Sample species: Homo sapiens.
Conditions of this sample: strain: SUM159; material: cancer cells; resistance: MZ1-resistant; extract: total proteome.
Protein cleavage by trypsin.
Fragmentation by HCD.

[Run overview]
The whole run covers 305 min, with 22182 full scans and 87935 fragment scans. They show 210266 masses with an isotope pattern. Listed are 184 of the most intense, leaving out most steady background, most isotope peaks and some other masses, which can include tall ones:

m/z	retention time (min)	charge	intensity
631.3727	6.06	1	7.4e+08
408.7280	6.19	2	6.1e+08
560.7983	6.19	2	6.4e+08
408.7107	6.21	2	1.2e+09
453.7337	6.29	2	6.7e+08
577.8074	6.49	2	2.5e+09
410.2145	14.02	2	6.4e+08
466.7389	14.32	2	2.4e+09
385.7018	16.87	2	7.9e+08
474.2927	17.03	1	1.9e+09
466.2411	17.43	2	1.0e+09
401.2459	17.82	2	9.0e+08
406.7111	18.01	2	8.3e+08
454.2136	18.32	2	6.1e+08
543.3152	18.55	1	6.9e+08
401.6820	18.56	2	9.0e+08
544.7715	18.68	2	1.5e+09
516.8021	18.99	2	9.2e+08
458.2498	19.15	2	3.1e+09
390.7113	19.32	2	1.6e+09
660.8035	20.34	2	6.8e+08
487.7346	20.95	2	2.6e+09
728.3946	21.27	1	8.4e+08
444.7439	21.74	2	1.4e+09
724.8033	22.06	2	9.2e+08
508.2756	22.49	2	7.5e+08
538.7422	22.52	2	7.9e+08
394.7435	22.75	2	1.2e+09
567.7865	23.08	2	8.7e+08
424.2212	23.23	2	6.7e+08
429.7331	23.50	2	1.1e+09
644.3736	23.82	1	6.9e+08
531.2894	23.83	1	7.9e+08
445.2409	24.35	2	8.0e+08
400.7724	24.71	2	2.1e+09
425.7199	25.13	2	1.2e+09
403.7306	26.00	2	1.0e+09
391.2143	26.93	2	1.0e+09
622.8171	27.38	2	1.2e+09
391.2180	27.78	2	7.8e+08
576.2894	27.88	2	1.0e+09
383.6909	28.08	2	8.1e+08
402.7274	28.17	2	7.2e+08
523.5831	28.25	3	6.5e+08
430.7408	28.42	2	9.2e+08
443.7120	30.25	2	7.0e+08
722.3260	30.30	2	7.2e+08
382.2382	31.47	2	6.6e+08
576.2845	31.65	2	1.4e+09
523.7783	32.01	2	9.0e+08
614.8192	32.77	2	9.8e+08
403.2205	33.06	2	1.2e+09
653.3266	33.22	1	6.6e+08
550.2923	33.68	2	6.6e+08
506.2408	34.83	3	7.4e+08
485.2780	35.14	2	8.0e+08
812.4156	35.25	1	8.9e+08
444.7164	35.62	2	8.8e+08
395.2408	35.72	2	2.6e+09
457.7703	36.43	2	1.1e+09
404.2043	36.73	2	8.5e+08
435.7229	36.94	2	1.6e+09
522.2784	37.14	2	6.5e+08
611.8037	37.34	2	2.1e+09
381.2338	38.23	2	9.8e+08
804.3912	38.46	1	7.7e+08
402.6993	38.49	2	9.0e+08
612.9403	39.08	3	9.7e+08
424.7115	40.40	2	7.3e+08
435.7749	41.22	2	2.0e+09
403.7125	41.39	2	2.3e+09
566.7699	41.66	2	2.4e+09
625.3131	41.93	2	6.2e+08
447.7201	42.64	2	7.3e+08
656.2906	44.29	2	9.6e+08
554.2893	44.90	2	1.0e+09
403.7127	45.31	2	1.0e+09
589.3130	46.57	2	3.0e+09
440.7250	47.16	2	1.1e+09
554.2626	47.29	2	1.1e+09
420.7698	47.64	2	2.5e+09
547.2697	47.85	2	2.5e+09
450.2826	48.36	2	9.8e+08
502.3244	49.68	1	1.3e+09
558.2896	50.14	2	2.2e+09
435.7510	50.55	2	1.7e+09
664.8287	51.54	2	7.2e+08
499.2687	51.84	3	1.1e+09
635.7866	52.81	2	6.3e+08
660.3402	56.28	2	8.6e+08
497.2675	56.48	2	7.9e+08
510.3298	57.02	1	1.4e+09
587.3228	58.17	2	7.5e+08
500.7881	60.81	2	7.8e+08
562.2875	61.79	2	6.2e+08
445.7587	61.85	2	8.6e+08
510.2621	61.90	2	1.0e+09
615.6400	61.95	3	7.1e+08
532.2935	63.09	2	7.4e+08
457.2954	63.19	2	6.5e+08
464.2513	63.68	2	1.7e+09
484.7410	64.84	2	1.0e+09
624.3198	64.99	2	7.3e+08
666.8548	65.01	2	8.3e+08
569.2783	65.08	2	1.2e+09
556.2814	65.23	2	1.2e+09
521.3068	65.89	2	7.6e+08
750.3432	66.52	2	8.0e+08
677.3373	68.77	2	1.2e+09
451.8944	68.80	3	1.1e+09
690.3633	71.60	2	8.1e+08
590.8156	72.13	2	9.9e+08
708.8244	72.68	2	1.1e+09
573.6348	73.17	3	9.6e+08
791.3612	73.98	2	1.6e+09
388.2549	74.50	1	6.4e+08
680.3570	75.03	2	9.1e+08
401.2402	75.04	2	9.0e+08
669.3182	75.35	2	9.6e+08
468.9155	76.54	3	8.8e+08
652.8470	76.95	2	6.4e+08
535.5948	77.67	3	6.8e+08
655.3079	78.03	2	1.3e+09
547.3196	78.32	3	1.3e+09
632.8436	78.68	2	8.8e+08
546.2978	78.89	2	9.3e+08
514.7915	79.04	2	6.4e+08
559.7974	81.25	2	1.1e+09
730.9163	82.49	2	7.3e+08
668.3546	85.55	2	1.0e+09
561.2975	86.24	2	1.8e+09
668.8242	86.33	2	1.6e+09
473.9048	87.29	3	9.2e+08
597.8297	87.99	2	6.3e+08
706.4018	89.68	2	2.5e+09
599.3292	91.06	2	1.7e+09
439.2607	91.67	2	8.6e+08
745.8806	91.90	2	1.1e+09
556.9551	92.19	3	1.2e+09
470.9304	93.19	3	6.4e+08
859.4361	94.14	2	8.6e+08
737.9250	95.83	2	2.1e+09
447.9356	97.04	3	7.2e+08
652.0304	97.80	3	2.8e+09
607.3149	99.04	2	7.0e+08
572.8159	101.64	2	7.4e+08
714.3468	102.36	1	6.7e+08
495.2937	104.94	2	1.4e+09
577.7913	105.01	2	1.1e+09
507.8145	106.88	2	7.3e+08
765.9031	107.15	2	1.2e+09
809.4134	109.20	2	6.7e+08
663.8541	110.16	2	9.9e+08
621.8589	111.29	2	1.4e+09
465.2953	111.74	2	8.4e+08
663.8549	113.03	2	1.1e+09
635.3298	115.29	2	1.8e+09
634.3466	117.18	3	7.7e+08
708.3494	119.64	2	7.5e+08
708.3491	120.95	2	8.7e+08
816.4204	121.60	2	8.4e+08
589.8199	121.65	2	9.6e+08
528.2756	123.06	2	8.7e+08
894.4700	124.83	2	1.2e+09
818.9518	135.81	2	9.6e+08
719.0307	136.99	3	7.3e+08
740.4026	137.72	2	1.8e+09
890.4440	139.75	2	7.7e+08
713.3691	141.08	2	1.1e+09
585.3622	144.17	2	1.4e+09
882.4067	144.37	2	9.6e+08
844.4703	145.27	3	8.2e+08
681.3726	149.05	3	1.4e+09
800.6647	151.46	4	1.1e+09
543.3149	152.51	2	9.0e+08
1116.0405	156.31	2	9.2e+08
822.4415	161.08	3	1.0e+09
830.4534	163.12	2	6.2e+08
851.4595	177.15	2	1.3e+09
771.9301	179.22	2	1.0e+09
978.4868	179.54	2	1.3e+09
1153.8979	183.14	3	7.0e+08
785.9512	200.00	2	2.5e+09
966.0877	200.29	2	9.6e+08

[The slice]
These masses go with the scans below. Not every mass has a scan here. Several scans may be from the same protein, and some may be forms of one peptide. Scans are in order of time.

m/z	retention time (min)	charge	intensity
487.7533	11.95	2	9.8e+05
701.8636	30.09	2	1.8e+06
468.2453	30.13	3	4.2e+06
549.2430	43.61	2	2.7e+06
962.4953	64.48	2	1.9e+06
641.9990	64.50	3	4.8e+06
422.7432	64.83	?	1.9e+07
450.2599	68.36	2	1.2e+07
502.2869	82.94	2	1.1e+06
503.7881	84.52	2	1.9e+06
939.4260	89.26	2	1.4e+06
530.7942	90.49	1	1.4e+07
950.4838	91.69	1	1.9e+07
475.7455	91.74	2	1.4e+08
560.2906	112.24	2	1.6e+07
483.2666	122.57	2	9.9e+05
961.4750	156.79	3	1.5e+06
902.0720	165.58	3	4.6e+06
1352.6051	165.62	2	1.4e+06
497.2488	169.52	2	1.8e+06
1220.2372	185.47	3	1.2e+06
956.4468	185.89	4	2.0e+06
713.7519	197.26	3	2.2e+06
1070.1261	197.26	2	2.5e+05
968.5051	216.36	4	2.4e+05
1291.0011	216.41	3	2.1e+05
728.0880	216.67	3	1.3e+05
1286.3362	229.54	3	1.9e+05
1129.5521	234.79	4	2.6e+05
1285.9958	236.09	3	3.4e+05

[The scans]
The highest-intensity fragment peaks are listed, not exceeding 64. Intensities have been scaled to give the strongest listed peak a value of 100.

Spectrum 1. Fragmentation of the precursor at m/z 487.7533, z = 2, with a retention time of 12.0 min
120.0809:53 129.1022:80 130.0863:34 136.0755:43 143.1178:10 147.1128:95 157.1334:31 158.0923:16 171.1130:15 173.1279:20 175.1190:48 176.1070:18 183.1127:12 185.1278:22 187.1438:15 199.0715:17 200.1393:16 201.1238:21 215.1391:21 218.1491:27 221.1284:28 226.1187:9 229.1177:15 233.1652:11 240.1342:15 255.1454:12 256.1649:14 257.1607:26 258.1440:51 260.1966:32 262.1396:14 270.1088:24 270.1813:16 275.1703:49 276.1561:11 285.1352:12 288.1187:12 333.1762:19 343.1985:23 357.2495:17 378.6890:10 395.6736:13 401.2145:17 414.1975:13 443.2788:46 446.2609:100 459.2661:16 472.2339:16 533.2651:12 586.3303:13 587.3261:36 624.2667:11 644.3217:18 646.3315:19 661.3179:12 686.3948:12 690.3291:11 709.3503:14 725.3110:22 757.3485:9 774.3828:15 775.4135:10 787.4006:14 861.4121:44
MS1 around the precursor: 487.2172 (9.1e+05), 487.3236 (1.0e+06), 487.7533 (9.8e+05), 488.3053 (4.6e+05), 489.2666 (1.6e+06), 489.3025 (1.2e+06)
Fragment matches:
129.1022	y1-H2O
130.0863	y1-NH3
147.1128	y1
173.1279	a2
183.1127	b2-H2O
201.1238	b2
260.1966	y2
357.2495	y3
378.6890	y6-H2O^2
757.3485	y6-NH3
774.3828	y6
861.4121	y7
Call: LSQEC[Carbamidomethyl]PIK (prob. 0.99)

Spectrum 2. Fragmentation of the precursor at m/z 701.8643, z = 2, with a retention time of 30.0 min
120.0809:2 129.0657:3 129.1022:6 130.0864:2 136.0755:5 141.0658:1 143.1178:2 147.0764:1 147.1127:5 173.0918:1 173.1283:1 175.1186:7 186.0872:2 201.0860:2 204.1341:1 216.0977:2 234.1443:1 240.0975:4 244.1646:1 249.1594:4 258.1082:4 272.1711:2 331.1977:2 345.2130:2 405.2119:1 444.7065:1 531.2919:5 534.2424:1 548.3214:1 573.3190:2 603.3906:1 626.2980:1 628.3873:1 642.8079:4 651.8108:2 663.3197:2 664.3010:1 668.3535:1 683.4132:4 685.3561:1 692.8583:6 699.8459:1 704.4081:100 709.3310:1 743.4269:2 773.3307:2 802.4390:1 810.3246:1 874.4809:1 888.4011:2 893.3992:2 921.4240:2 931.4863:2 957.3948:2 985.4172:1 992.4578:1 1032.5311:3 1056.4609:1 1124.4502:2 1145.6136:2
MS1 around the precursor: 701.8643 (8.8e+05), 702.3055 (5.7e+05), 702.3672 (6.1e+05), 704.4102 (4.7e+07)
Fragment matches:
129.1022	y1-H2O
130.0864	y1-NH3
147.1127	y1
240.0975	b2-H2O
258.1082	b2
692.8583	precursor-H2O^2
802.4390	y7
931.4863	y8
1032.5311	y9
1145.6136	y10
Call: EQLTEEAREGIK (prob. 0.90)
Probably mixed in: GGAEQFM[Oxidation]EETER, 2+, precursor 700.29. Ions: y1 175.1186, b3 186.0872, y3 405.2119, y6 810.3246, y7 957.3948

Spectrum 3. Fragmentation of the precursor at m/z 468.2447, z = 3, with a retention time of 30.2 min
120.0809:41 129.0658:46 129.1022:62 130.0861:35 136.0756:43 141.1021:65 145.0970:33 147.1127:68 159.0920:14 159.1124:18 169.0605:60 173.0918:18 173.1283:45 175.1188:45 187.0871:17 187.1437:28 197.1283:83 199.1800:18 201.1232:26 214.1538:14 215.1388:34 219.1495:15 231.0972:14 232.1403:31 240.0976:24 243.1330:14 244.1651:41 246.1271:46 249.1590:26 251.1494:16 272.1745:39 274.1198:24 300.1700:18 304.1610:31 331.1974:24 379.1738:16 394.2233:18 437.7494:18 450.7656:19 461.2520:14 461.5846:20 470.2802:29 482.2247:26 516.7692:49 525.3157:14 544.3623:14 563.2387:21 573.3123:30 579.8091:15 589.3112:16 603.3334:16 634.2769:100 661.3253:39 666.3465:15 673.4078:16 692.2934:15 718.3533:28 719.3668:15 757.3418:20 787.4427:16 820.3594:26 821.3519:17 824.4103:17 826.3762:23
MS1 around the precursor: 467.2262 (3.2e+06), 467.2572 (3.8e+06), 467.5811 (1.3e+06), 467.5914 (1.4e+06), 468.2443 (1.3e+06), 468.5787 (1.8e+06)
Fragment matches:
129.1022	y1-H2O
130.0861	y1-NH3
147.1127	y1
159.1124	y3^2
240.0976	b2-H2O
516.7692	y9^2
573.3123	y10^2
Call: EQLTEEAREGIK (prob. 0.90)

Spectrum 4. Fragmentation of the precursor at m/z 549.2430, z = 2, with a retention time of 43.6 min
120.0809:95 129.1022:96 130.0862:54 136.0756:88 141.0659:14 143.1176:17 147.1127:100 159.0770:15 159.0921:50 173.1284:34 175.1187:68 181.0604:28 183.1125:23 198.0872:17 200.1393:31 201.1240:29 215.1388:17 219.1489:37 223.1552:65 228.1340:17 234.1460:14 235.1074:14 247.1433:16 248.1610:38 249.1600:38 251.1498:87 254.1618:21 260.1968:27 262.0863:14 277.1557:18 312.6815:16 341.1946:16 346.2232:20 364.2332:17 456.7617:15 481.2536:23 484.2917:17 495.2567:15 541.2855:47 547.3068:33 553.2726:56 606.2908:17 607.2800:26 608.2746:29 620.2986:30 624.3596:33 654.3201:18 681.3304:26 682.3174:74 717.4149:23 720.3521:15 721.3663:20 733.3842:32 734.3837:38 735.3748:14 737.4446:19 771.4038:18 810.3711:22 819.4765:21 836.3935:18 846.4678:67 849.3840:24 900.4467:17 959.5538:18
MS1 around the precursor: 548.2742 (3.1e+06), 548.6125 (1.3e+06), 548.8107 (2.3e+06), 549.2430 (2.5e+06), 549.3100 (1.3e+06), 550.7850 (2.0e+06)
Fragment matches:
129.1022	y1-H2O
130.0862	y1-NH3
147.1127	y1
159.0921	imm(W)
198.0872	b2-CH4SO
262.0863	b2
608.2746	y5
721.3663	y6
836.3935	y7
Call: NM[Oxidation]DIAM[Oxidation]GWK (prob. 0.90)

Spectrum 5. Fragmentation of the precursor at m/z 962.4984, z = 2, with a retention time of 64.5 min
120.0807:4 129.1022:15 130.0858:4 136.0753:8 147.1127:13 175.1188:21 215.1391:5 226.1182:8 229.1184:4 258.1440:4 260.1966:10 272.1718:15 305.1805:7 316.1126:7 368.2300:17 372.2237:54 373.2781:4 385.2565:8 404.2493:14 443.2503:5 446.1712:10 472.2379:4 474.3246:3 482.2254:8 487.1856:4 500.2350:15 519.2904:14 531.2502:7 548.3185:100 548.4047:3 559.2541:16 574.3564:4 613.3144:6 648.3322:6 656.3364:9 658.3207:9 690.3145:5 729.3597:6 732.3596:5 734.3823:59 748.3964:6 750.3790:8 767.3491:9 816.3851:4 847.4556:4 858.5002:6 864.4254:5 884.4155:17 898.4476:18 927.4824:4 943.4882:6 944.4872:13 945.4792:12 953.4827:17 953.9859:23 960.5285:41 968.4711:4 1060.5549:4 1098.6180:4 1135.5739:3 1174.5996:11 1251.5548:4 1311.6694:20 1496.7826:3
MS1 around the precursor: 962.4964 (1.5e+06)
Fragment matches:
129.1022	y1-H2O
130.0858	y1-NH3
147.1127	y1
260.1966	y2
316.1126	b3
373.2781	y3
472.2379	a5
474.3246	y4
482.2254	b5-H2O
500.2350	b5
613.3144	b6
656.3364	y12^2
690.3145	b13^2
732.3596	b7-H2O
748.3964	y14^2
750.3790	b7
767.3491	b15-H2O^2
858.5002	y8
864.4254	b8
953.4827	precursor-H2O^2
953.9859	precursor-NH3^2
1060.5549	y10
1174.5996	y11
1251.5548	b12
1311.6694	y12
Call: EGEIAIHNSDGQQATILK (prob. 0.99)

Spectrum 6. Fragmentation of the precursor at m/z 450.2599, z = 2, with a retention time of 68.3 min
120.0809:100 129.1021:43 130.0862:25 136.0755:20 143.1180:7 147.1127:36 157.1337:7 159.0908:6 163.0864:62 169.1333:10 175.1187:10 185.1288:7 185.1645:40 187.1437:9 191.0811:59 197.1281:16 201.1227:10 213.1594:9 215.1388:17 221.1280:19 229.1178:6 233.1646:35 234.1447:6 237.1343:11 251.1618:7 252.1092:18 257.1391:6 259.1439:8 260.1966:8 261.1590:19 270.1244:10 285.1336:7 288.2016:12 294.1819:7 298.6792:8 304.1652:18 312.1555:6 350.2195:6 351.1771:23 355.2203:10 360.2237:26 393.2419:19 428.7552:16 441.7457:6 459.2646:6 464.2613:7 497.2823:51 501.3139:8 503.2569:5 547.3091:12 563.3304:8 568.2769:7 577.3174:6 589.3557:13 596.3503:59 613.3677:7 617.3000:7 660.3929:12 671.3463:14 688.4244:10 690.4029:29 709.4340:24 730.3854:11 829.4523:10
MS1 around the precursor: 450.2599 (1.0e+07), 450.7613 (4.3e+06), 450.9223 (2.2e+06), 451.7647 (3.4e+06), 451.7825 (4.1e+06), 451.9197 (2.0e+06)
Fragment matches:
120.0809	imm(F)
129.1021	y1-H2O
130.0862	y1-NH3
147.1127	y1
163.0864	a1
185.1645	LV-CO internal
191.0811	b1
213.1594	LV internal
237.1343	VH internal
252.1092	HN internal
298.6792	y5^2
304.1652	b2
350.2195	LVH internal
351.1771	VHN internal
355.2203	y6^2
360.2237	y3
441.7457	precursor-NH3^2
464.2613	LVHN internal
497.2823	y4
596.3503	y5
709.4340	y6
Call: [Carbamyl]-FLVHNVK (prob. 0.90)

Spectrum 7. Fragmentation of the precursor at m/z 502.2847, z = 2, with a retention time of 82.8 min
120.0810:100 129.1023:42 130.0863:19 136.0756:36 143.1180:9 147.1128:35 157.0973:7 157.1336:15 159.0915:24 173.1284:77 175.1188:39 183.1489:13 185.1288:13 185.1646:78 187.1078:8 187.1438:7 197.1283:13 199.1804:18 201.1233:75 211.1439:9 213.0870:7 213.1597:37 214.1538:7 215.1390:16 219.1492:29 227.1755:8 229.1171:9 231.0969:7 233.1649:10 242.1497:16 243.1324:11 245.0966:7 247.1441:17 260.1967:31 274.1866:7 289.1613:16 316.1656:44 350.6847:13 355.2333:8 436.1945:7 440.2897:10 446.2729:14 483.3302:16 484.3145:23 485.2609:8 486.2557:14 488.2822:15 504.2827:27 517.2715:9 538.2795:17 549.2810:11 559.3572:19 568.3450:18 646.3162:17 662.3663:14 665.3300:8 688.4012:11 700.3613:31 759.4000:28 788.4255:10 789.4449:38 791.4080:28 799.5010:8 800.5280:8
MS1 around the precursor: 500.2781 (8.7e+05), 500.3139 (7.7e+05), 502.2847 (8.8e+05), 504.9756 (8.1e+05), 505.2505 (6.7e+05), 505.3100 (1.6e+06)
Fragment matches:
175.1188	y1
185.1646	a2
213.1597	b2
436.1945	y3
549.2810	y4
662.3663	y5
791.4080	y6
Call: VLELIC[Carbamidomethyl]TR (prob. 0.99)

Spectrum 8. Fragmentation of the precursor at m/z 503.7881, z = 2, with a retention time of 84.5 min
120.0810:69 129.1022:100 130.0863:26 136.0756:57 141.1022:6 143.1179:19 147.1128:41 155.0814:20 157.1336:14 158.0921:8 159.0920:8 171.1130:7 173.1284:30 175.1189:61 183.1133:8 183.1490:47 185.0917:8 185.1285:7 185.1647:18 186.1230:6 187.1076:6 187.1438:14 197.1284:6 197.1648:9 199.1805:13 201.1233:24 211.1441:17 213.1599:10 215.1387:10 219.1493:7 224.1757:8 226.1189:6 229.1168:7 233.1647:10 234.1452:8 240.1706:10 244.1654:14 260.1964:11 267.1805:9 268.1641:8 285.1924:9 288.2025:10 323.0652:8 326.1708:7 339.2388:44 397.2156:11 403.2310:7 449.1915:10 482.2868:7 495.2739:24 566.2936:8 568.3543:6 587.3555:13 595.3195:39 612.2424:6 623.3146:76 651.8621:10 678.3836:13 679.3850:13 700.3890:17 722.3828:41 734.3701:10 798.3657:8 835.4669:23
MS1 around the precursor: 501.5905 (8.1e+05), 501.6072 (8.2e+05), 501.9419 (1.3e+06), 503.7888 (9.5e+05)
Fragment matches:
136.0756	imm(Y)
158.0921	y1-NH3
175.1189	y1
267.1805	b2-H2O
268.1641	b2-NH3
285.1924	b2
403.2310	y3
495.2739	precursor-NH3^2
566.2936	y4
623.3146	y5
722.3828	y6
835.4669	y7
Call: [Carbamyl]-KLVGYLDR (prob. 0.90)

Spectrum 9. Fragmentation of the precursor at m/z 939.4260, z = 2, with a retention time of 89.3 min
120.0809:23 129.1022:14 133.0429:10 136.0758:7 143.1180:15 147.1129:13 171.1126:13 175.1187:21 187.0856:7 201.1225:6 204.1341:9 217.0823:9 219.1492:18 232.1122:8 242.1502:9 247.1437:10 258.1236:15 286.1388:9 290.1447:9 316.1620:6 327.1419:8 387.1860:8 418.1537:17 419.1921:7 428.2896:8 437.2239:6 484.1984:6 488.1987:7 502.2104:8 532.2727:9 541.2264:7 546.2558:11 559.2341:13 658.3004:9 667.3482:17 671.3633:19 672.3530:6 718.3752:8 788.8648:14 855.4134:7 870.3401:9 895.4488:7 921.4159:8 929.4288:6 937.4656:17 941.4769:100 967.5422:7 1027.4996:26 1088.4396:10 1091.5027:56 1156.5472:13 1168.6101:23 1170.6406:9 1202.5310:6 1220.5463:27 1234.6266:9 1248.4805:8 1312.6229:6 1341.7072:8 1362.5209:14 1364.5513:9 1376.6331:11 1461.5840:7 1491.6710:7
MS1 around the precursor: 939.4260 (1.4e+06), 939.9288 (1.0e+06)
Fragment matches:
143.1180	a2
171.1126	b2
175.1187	y1
286.1388	b3
290.1447	y2
387.1860	b4
419.1921	y3
484.1984	b5-H2O
502.2104	b5
532.2727	y4
541.2264	b6-H2O
546.2558	y9^2
559.2341	b6
658.3004	b7
718.3752	y6
1027.4996	y9-CH4SO
1091.5027	y9
1156.5472	y10-CH4SO
1202.5310	y10-H2O
1220.5463	y10
1376.6331	y12
1491.6710	y13
Call: AVDTDGVEPM[Oxidation]ESVLEDR (prob. 0.99)

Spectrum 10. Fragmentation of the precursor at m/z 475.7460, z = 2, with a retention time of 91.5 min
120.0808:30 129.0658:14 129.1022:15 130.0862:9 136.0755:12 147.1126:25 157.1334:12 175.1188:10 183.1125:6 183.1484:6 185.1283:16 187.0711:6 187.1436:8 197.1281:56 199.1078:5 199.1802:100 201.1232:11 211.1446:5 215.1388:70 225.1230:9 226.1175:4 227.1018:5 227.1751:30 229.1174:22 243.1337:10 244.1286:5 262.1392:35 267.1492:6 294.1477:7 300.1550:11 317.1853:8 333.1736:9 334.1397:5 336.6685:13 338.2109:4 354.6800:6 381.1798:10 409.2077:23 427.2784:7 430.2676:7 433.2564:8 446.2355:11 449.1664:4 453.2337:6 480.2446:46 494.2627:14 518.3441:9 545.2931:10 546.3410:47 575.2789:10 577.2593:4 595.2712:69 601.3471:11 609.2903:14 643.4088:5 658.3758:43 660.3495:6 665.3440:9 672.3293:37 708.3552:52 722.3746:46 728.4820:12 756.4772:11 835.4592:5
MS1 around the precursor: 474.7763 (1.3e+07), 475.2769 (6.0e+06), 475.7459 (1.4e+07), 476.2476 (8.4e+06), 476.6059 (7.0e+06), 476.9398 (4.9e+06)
Fragment matches:
120.0808	imm(F)
129.1022	y1-H2O
130.0862	y1-NH3
147.1126	y1
215.1388	a2
225.1230	b2-H2O
243.1337	b2
244.1286	y2-H2O
262.1392	y2
300.1550	LDA internal
334.1397	DAF internal
338.2109	b3-H2O
354.6800	y6^2
409.2077	y3
449.1664	DAFD internal
453.2337	b4-H2O
480.2446	y4
577.2593	y5-H2O
595.2712	y5
708.3552	y6
Call: EILDAFDK (prob. 0.99)
Probably mixed in: LILDLSM[Oxidation]K, 2+, precursor 474.78. Ions: b2 227.1751, y2 294.1477, y3 381.1798, y4 494.2627, y5 609.2903, y6 722.3746, y7 835.4592

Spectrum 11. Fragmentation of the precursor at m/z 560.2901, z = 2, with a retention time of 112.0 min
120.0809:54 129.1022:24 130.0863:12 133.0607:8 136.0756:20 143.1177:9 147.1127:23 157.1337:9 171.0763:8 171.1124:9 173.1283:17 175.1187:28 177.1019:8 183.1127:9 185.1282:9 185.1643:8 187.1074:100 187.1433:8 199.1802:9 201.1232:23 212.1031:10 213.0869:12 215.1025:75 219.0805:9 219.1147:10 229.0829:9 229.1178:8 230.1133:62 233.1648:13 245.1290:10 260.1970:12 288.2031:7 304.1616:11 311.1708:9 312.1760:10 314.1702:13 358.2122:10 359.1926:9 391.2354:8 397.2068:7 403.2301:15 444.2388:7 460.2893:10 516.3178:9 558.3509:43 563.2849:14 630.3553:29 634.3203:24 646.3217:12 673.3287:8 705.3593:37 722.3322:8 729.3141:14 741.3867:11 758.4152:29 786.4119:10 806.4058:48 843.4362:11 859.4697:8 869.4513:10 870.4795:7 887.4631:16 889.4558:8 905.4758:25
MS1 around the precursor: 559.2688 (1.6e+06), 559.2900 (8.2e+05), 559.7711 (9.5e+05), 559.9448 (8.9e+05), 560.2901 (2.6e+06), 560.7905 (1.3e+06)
Fragment matches:
129.1022	y1-H2O
130.0863	y1-NH3
147.1127	y1
187.1074	a2
215.1025	b2
260.1970	y2
314.1702	b3
391.2354	y3
397.2068	b4-H2O
444.2388	y9-H2O^2
563.2849	y5
634.3203	y6
705.3593	y7
806.4058	y8
887.4631	y9-H2O
905.4758	y9
Call: DVVTAAGDMLK (prob. 0.99)

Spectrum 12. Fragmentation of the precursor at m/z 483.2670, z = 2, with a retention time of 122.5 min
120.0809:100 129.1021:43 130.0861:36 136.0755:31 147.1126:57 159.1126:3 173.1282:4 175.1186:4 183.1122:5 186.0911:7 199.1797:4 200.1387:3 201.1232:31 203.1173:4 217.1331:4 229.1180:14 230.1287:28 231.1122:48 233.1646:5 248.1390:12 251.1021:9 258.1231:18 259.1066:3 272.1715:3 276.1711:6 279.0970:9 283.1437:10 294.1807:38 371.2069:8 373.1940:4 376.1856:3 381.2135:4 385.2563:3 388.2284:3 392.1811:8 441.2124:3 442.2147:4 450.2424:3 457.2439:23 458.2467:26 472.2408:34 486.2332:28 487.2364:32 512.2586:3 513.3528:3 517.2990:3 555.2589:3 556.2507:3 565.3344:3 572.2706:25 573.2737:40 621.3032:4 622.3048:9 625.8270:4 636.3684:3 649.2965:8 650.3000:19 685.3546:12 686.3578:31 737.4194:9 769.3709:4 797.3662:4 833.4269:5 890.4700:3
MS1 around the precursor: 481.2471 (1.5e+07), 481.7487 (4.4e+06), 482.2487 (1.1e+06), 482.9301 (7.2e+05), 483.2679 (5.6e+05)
Fragment matches:
120.0809	imm(F)
129.1021	y1-H2O
130.0861	y1-NH3
147.1126	y1
201.1232	a2
229.1180	b2
381.2135	y3
472.2408	b5
565.3344	y5
636.3684	y6
737.4194	y7
Call: DITAALFSK (prob. 0.85) or DITAALSFK (prob. 0.15)
The peaks leave doubt about the order of one residue pair.

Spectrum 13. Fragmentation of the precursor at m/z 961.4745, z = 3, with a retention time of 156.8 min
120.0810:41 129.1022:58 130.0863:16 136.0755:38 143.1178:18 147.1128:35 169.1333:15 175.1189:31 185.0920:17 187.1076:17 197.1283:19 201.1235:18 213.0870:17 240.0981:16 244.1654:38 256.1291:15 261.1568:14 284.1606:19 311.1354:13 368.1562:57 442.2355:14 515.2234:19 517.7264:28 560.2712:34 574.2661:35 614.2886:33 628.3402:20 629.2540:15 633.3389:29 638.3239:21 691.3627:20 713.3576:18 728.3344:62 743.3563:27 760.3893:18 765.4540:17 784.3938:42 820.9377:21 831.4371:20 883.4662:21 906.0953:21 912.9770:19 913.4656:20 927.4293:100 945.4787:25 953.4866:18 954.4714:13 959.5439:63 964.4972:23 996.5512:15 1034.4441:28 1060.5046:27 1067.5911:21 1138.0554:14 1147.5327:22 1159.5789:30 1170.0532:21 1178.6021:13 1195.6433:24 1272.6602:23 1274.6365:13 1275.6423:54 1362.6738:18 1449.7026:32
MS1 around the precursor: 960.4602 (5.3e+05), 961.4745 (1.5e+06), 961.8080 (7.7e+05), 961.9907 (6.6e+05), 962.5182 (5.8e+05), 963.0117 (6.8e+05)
Fragment matches:
129.1022	y1-H2O
130.0863	y1-NH3
147.1128	y1
256.1291	b3
261.1568	y2
638.3239	y12^2
691.3627	y6
743.3563	b8
964.4972	y9
1034.4441	b11
1147.5327	b12
1275.6423	y12
1362.6738	y13
1449.7026	y14
Call: TPGESSAISM[Oxidation]GIVSVSSPDVSSVSELTNK isolated at M+1 (prob. 0.90)

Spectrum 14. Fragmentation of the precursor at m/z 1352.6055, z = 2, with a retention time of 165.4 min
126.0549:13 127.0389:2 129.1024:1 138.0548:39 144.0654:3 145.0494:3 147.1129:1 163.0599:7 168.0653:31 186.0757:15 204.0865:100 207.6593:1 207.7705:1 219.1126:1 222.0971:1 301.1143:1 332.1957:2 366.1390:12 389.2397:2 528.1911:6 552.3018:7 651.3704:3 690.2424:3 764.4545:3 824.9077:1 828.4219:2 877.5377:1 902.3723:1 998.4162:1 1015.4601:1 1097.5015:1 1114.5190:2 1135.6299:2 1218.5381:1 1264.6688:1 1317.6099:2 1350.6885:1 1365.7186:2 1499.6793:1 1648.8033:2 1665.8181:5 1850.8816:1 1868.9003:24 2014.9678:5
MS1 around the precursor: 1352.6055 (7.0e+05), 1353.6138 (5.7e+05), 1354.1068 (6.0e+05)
Fragment matches:
129.1024	y1-H2O
138.0548	oxonium HexNAc fragment
144.0654	oxonium HexNAc fragment
147.1129	y1
168.0653	oxonium HexNAc-2H2O
186.0757	oxonium HexNAc-H2O
204.0865	oxonium HexNAc
301.1143	b3
366.1390	oxonium HexHexNAc
389.2397	y3
528.1911	oxonium Hex2HexNAc
552.3018	y4
651.3704	y5
764.4545	y6
877.5377	y7
902.3723	b8
1015.4601	b9
1097.5015	b10-NH3
1114.5190	b10
1135.6299	y9
1264.6688	y10
1365.7186	y11
1665.8181	Y0
1868.9003	Y1
2014.9678	Y1+Fuc
Call: DN[Glycan:HexNAc2Hex3Fuc1]ATEEEILVYLEK (prob. 0.90)

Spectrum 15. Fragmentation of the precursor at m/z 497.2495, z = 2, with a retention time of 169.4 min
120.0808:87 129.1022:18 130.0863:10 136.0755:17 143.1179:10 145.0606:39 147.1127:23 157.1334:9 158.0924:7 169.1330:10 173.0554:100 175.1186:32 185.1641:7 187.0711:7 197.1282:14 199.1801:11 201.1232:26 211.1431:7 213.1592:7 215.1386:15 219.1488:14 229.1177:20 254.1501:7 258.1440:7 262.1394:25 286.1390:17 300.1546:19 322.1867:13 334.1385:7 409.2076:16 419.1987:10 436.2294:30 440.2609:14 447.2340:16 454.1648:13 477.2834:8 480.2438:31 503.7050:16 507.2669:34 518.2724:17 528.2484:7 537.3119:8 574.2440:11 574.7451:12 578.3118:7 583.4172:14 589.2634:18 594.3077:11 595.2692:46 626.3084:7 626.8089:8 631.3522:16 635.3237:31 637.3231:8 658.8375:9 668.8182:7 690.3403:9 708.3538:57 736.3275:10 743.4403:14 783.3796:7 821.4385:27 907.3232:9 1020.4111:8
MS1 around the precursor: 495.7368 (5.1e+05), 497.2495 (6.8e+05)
Relative to scan 10, this peptide measures about 43.01 Da heavier. Recurring here: scan 10's y1, y2, y3, y4, y5 and y6. Shifted by that mass: scan 10's b2 to 286.1390.
Fragment matches:
120.0808	imm(F)
129.1022	y1-H2O
130.0863	y1-NH3
145.0606	a1
147.1127	y1
173.0554	b1
187.0711	DA internal
201.1232	LD-CO internal
229.1177	LD internal
258.1440	a2
262.1394	y2
286.1390	b2
300.1546	LDA internal
334.1385	DAF internal
409.2076	y3
480.2438	y4
595.2692	y5
690.3403	y6-H2O
708.3538	y6
821.4385	y7
Call: [Carbamyl]-EILDAFDK (prob. 0.90)

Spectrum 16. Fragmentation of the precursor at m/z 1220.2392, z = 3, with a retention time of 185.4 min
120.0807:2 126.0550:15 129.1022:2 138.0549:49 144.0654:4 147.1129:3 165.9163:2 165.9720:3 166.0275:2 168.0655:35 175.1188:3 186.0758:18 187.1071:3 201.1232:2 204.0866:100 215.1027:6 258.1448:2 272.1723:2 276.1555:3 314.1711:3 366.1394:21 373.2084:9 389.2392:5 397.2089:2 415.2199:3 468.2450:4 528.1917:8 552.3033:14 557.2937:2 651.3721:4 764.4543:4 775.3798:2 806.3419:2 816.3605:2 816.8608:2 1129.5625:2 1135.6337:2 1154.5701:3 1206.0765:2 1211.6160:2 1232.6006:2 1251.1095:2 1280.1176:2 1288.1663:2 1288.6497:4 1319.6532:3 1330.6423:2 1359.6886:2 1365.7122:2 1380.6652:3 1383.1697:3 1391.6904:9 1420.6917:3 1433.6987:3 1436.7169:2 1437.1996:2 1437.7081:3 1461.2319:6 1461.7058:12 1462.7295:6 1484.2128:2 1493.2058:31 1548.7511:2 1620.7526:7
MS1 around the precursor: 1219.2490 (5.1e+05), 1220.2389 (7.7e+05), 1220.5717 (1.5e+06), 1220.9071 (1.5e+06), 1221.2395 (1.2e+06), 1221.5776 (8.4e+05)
Fragment matches: no assignments
Call: no peptide assigned

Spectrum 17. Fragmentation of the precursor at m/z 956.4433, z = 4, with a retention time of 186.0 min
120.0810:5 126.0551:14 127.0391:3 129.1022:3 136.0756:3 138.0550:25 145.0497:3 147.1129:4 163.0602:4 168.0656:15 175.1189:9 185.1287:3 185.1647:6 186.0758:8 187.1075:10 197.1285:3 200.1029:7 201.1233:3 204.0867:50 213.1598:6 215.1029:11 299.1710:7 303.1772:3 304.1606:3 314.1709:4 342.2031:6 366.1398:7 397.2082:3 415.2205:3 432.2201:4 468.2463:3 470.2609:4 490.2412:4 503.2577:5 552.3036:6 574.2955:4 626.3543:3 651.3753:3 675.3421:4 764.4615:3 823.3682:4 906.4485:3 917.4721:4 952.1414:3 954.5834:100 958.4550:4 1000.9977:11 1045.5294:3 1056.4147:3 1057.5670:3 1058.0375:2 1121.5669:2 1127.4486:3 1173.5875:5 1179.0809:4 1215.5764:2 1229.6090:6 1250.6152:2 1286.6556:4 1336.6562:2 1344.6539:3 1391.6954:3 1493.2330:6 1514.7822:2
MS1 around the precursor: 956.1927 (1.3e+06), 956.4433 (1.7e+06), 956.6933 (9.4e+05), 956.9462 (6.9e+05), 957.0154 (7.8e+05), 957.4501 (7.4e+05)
Fragment matches:
129.1022	y1-H2O
136.0756	imm(Y)
138.0550	oxonium HexNAc fragment
147.1129	y1
168.0656	oxonium HexNAc-2H2O
186.0758	oxonium HexNAc-H2O
187.1075	a2
200.1029	AAG internal
204.0867	oxonium HexNAc
215.1029	b2
314.1709	b3
366.1398	oxonium HexHexNAc
397.2082	b4-H2O
415.2205	b4
468.2463	b5-H2O
552.3036	y4
651.3753	y5
764.4615	y6
1391.6954	Y0^2
1493.2330	Y1^2
Call: DVVTAAGDM[Oxidation]LKDNATEEEILVYLEK carrying about 1038 Da of N-glycan of unsettled composition, taking the precursor as the M+2 isotope peak (prob. 0.90)

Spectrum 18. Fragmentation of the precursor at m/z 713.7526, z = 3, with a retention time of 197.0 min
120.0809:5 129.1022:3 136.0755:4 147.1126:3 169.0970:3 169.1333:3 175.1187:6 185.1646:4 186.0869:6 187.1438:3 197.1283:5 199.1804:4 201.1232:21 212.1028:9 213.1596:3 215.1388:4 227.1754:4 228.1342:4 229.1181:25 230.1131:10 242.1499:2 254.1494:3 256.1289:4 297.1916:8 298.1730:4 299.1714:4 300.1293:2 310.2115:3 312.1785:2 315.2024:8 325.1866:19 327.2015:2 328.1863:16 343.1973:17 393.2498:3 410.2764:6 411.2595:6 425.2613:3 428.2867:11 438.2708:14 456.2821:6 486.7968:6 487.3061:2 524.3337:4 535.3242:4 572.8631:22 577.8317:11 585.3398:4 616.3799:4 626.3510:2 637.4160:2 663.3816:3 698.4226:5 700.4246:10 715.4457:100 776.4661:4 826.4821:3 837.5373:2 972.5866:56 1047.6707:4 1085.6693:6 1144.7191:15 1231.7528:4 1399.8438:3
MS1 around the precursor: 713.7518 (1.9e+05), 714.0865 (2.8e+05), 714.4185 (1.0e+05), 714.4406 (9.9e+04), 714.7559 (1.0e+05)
Fragment matches:
175.1187	y1
201.1232	a2
229.1181	b2
256.1289	PAS internal
299.1714	INA internal
300.1293	NAN internal
312.1785	y2
327.2015	VIN internal
328.1863	b3
411.2595	PLSL internal
425.2613	y3
524.3337	y4
572.8631	y10^2
616.3799	y11^2
626.3510	b6
637.4160	y5
700.4246	y13^2
837.5373	y7
1047.6707	y9
1144.7191	y10
1231.7528	y11
1399.8438	y13
Call: DIVINANPASPPLSLLVLHR (prob. 0.99)
Probably mixed in: AGTLLPVIQFLQK, 2+, precursor 714.44. Ions: y1 147.1126, b3 230.1131, b4 343.1973, b5 456.2821, y4 535.3242, y5 663.3816, y6 776.4661, y8 972.5866, y9 1085.6693

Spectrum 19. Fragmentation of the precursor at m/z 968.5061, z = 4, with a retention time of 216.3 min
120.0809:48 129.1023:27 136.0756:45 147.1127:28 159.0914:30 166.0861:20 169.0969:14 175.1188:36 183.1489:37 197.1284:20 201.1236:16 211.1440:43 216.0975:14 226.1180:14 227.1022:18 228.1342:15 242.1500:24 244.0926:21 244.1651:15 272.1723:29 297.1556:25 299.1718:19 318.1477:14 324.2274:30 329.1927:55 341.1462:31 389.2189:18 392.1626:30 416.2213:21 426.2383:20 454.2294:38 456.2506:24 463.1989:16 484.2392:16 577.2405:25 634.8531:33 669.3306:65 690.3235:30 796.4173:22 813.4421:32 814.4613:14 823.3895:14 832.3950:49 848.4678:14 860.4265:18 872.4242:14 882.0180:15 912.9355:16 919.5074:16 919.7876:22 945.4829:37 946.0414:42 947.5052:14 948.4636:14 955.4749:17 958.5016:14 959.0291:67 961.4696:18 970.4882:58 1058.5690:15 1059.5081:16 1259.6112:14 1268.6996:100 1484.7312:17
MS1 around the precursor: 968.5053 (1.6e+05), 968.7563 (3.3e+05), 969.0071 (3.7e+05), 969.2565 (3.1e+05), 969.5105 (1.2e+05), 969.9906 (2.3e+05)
Fragment matches:
120.0809	imm(F)
136.0756	imm(Y)
175.1188	y1
242.1500	b2
272.1723	y2
299.1718	ANI internal
324.2274	IPL internal
329.1927	y3
341.1462	PQD internal
392.1626	PFM[Oxidation] internal
463.1989	APFM[Oxidation] internal
577.2405	PFM[Oxidation]AN internal
634.8531	y11^2
669.3306	y6
690.3235	PFM[Oxidation]ANI internal
796.4173	b7-NH3
813.4421	b7
832.3950	y7
872.4242	b15^2
945.4829	y8
1058.5690	y9
1268.6996	y11
Call: QLESNKIPELDM[Oxidation]TEVVAPFM[Oxidation]ANIPLLLYPQDGPR (prob. 0.90)

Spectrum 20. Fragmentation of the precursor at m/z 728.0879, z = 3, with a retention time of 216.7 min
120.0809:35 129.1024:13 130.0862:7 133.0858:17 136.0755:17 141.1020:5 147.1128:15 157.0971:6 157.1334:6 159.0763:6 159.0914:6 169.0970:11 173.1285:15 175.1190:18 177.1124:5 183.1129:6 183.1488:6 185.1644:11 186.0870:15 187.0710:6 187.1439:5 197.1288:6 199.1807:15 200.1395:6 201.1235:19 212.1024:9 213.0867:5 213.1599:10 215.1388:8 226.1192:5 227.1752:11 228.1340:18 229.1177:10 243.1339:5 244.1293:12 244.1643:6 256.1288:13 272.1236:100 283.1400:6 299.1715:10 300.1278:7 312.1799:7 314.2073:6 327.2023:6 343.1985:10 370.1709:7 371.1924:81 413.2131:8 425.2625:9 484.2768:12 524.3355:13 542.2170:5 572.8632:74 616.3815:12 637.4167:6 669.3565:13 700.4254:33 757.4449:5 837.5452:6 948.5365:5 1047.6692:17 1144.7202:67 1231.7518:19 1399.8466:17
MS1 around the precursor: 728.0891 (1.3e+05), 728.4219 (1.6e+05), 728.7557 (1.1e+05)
Compared with scan 18, this peptide measures about 43.01 Da heavier. The peaks in common include that scan's y5, y9, y10, y10^2, y11, y11^2, y13 and y13^2. Moved by the same mass: scan 18's b2 to 272.1236, b3 to 371.1924, b6 to 669.3565.
Fragment matches:
141.1020	PA-CO internal
159.0763	AS internal
169.0970	PA internal
173.1285	LS-CO internal
175.1190	y1
183.1129	LS-H2O internal
185.1644	IV-CO internal
186.0870	NA internal
199.1807	LL-CO internal
200.1395	IN-CO internal
201.1235	LS internal
212.1024	NP internal
213.1599	IV internal
227.1752	LL internal
228.1340	IN internal
244.1293	a2
256.1288	PAS internal
272.1236	b2
283.1400	ANP internal
299.1715	INA internal
300.1278	NAN internal
312.1799	y2
314.2073	LSL internal
327.2023	VIN internal
343.1985	a3
370.1709	NPAS internal
371.1924	b3
413.2131	INAN internal
425.2625	y3
484.2768	b4
524.3355	y4
572.8632	y10^2
616.3815	y11^2
637.4167	y5
669.3565	b6
700.4254	y13^2
757.4449	y14^2
1047.6692	y9
1144.7202	y10
1231.7518	y11
1399.8466	y13
Call: [Carbamyl]-DIVINANPASPPLSLLVLHR (prob. 0.85) or none of these (prob. 0.15)

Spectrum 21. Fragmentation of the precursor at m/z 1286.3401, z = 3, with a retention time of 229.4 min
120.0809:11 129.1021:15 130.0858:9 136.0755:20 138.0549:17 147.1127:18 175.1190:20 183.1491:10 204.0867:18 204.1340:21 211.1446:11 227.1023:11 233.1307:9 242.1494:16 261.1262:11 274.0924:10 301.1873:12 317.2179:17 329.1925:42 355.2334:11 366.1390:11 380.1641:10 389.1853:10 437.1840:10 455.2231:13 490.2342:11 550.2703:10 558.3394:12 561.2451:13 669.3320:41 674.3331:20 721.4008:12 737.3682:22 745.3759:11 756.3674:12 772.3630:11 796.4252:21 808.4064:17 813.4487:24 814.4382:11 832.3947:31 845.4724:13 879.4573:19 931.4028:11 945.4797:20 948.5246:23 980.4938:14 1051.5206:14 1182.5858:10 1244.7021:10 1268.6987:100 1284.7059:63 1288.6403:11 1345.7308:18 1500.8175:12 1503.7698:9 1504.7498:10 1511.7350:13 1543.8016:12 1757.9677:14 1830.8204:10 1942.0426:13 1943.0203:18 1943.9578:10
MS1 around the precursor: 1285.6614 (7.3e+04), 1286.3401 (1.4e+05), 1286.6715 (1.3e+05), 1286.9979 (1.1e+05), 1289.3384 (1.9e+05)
Fragment matches:
120.0809	imm(F)
136.0755	imm(Y)
175.1190	y1
242.1494	b2
329.1925	y3
389.1853	YPQ internal
561.2451	PFMAN internal
669.3320	y6
674.3331	PFMANI internal
796.4252	b7-NH3
813.4487	b7
832.3947	y7
945.4797	y8
1268.6987	y11
1503.7698	b27-NH3^2
1942.0426	y17
Call: QLESNKIPELDM[Oxidation]TEVVAPFMANIPLLLYPQDGPR isolated at M+2 (prob. 0.60) or QLESNKIPELDMTEVVAPFM[Oxidation]ANIPLLLYPQDGPR isolated at M+2 (prob. 0.15) or QLESNKIPELDM[Oxidation]TEVVAPFMAN[Deamidated]IPLLLYPQDGPR isolated at M+1 (prob. 0.05) or none of these (prob. 0.20)

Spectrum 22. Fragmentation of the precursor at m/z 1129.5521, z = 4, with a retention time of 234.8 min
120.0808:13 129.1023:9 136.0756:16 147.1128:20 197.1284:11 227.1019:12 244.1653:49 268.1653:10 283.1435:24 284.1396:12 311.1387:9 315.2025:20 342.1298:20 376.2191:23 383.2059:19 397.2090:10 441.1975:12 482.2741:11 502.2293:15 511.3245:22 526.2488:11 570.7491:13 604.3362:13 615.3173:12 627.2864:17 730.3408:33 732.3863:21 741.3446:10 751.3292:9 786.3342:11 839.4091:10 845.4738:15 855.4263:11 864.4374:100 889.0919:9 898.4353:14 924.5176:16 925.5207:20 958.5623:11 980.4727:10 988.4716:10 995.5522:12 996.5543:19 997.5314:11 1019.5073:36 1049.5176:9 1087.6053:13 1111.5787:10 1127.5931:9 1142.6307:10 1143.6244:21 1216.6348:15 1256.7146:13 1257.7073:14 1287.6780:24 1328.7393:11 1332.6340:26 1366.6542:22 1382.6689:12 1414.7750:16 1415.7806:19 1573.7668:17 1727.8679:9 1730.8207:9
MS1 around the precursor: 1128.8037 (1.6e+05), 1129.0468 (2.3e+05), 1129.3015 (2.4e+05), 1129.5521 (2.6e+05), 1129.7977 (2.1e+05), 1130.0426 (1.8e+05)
Fragment matches:
120.0808	imm(F)
129.1023	y1-H2O
136.0756	imm(Y)
147.1128	y1
244.1653	y2
732.3863	b6
845.4738	b7
864.4374	y7
988.4716	b26^3
1019.5073	b9
1730.8207	b15-NH3
Call: VFPMEKLSSFSHEEVQMILC[Carbamidomethyl]GNQSPSWAAEDIINYTEPK isolated at M+3 (prob. 0.45) or VPRSTQQC[Carbamidomethyl]PSANDSMGDERTAVSLVTALPGRPSSC[Carbamidomethyl]VSVTDGPK (prob. 0.10) or VFPMEKLSSFSHEEVQMILC[Carbamidomethyl]GN[Deamidated]QSPSWAAEDIINYTEPK isolated at M+2 (prob. 0.05) or none of these (prob. 0.40)

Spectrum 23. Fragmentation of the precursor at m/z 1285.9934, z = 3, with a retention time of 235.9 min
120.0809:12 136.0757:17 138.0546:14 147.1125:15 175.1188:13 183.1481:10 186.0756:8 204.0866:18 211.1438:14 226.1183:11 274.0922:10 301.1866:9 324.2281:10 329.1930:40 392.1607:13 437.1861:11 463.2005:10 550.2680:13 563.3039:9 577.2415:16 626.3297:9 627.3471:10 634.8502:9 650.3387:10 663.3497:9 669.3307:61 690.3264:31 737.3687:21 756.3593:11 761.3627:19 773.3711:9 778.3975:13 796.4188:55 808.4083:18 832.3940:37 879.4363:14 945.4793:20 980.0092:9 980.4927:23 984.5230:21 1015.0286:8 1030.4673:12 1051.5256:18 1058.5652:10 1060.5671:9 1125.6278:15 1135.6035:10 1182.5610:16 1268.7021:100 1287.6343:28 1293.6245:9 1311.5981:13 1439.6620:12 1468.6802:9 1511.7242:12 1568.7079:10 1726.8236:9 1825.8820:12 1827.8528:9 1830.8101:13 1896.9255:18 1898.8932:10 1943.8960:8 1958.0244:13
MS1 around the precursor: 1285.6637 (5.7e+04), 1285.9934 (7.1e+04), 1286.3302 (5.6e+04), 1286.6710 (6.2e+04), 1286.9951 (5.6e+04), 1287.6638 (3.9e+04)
Fragment matches:
120.0809	imm(F)
136.0757	imm(Y)
175.1188	y1
183.1481	IP-CO internal
211.1438	IP internal
226.1183	PQ internal
324.2281	IPL internal
329.1930	y3
634.8502	y11^2
669.3307	y6
796.4188	b7-NH3
832.3940	y7
945.4793	y8
1058.5652	y9
1135.6035	b10-NH3
1268.7021	y11
1726.8236	b15-NH3
1825.8820	b16-NH3
1896.9255	b17-NH3
Call: QLESNKIPELDM[Oxidation]TEVVAPFMANIPLLLYPQDGPR isolated at M+1 (prob. 0.35) or QLESNKIPELDMTEVVAPFM[Oxidation]ANIPLLLYPQDGPR isolated at M+1 (prob. 0.10) or QLESN[Deamidated]KIPELDMTEVVAPFM[Oxidation]ANIPLLLYPQDGPR (prob. 0.10) or none of these (prob. 0.45)

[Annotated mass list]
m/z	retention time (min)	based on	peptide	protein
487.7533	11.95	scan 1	LSQEC[Carbamidomethyl]PIK	BZW2
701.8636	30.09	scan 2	EQLTEEAREGIK	DNAJB11
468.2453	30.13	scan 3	EQLTEEAREGIK	DNAJB11
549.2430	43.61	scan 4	NM[Oxidation]DIAM[Oxidation]GWK	TRMT10C
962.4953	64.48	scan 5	EGEIAIHNSDGQQATILK	HECTD1
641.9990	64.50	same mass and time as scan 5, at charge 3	EGEIAIHNSDGQQATILK	HECTD1
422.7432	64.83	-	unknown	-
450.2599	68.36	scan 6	[Carbamyl]-FLVHNVK	RPL32
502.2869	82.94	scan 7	VLELIC[Carbamidomethyl]TR	HECTD1
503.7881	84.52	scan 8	[Carbamyl]-KLVGYLDR	PSAP
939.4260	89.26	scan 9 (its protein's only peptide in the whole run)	AVDTDGVEPM[Oxidation]ESVLEDR	GATC (rests on one peptide)
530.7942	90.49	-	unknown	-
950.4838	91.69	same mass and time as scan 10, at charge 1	EILDAFDK	PSAP
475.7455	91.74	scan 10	EILDAFDK	PSAP
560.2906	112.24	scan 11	DVVTAAGDMLK	PSAP
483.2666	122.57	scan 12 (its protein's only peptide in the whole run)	DITAALFSK	WDTC1 (rests on one peptide)
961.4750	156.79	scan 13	TPGESSAISM[Oxidation]GIVSVSSPDVSSVSELTNK isolated at M+1	HECTD1
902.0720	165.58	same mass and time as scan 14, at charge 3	DN[Glycan:HexNAc2Hex3Fuc1]ATEEEILVYLEK	PSAP
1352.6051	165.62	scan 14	DN[Glycan:HexNAc2Hex3Fuc1]ATEEEILVYLEK	PSAP
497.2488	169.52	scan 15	[Carbamyl]-EILDAFDK	PSAP
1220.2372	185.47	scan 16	unknown	-
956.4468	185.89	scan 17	DVVTAAGDM[Oxidation]LKDNATEEEILVYLEK plus an N-glycan near 1038 Da; its composition is open, taking the precursor as the M+2 isotope peak	PSAP
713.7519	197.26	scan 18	DIVINANPASPPLSLLVLHR	AIMP2
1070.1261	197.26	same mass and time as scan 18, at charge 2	DIVINANPASPPLSLLVLHR	AIMP2
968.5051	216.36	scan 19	QLESNKIPELDM[Oxidation]TEVVAPFM[Oxidation]ANIPLLLYPQDGPR	PSAP
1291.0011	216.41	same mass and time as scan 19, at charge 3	QLESNKIPELDM[Oxidation]TEVVAPFM[Oxidation]ANIPLLLYPQDGPR	PSAP
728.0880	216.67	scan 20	[Carbamyl]-DIVINANPASPPLSLLVLHR	AIMP2
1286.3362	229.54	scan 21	QLESNKIPELDM[Oxidation]TEVVAPFMANIPLLLYPQDGPR isolated at M+2 (modification uncertain)	PSAP
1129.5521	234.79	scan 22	VFPMEKLSSFSHEEVQMILC[Carbamidomethyl]GNQSPSWAAEDIINYTEPK isolated at M+3 (only a guess)	HECTD1, if the peptide is right
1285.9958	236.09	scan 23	QLESNKIPELDM[Oxidation]TEVVAPFMANIPLLLYPQDGPR isolated at M+1 (only a guess)	PSAP, if the peptide is right

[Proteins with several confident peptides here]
- Scans 5, 7 and 13: 3 peptides of E3 ubiquitin-protein ligase HECTD1 (HECTD1, Q9ULT8). These scans cover residues 126-133, 765-782 and 1472-1500 of its 2610 residues. Scan 22 may belong here too.
- Scans 8, 10, 11, 14, 15, 17, 19 and 21: 6 peptides of Prosaposin (PSAP, P07602). These scans cover residues 68-92, 153-186, 337-344 and 414-421 of its 524 residues. Scan 23 may belong here too.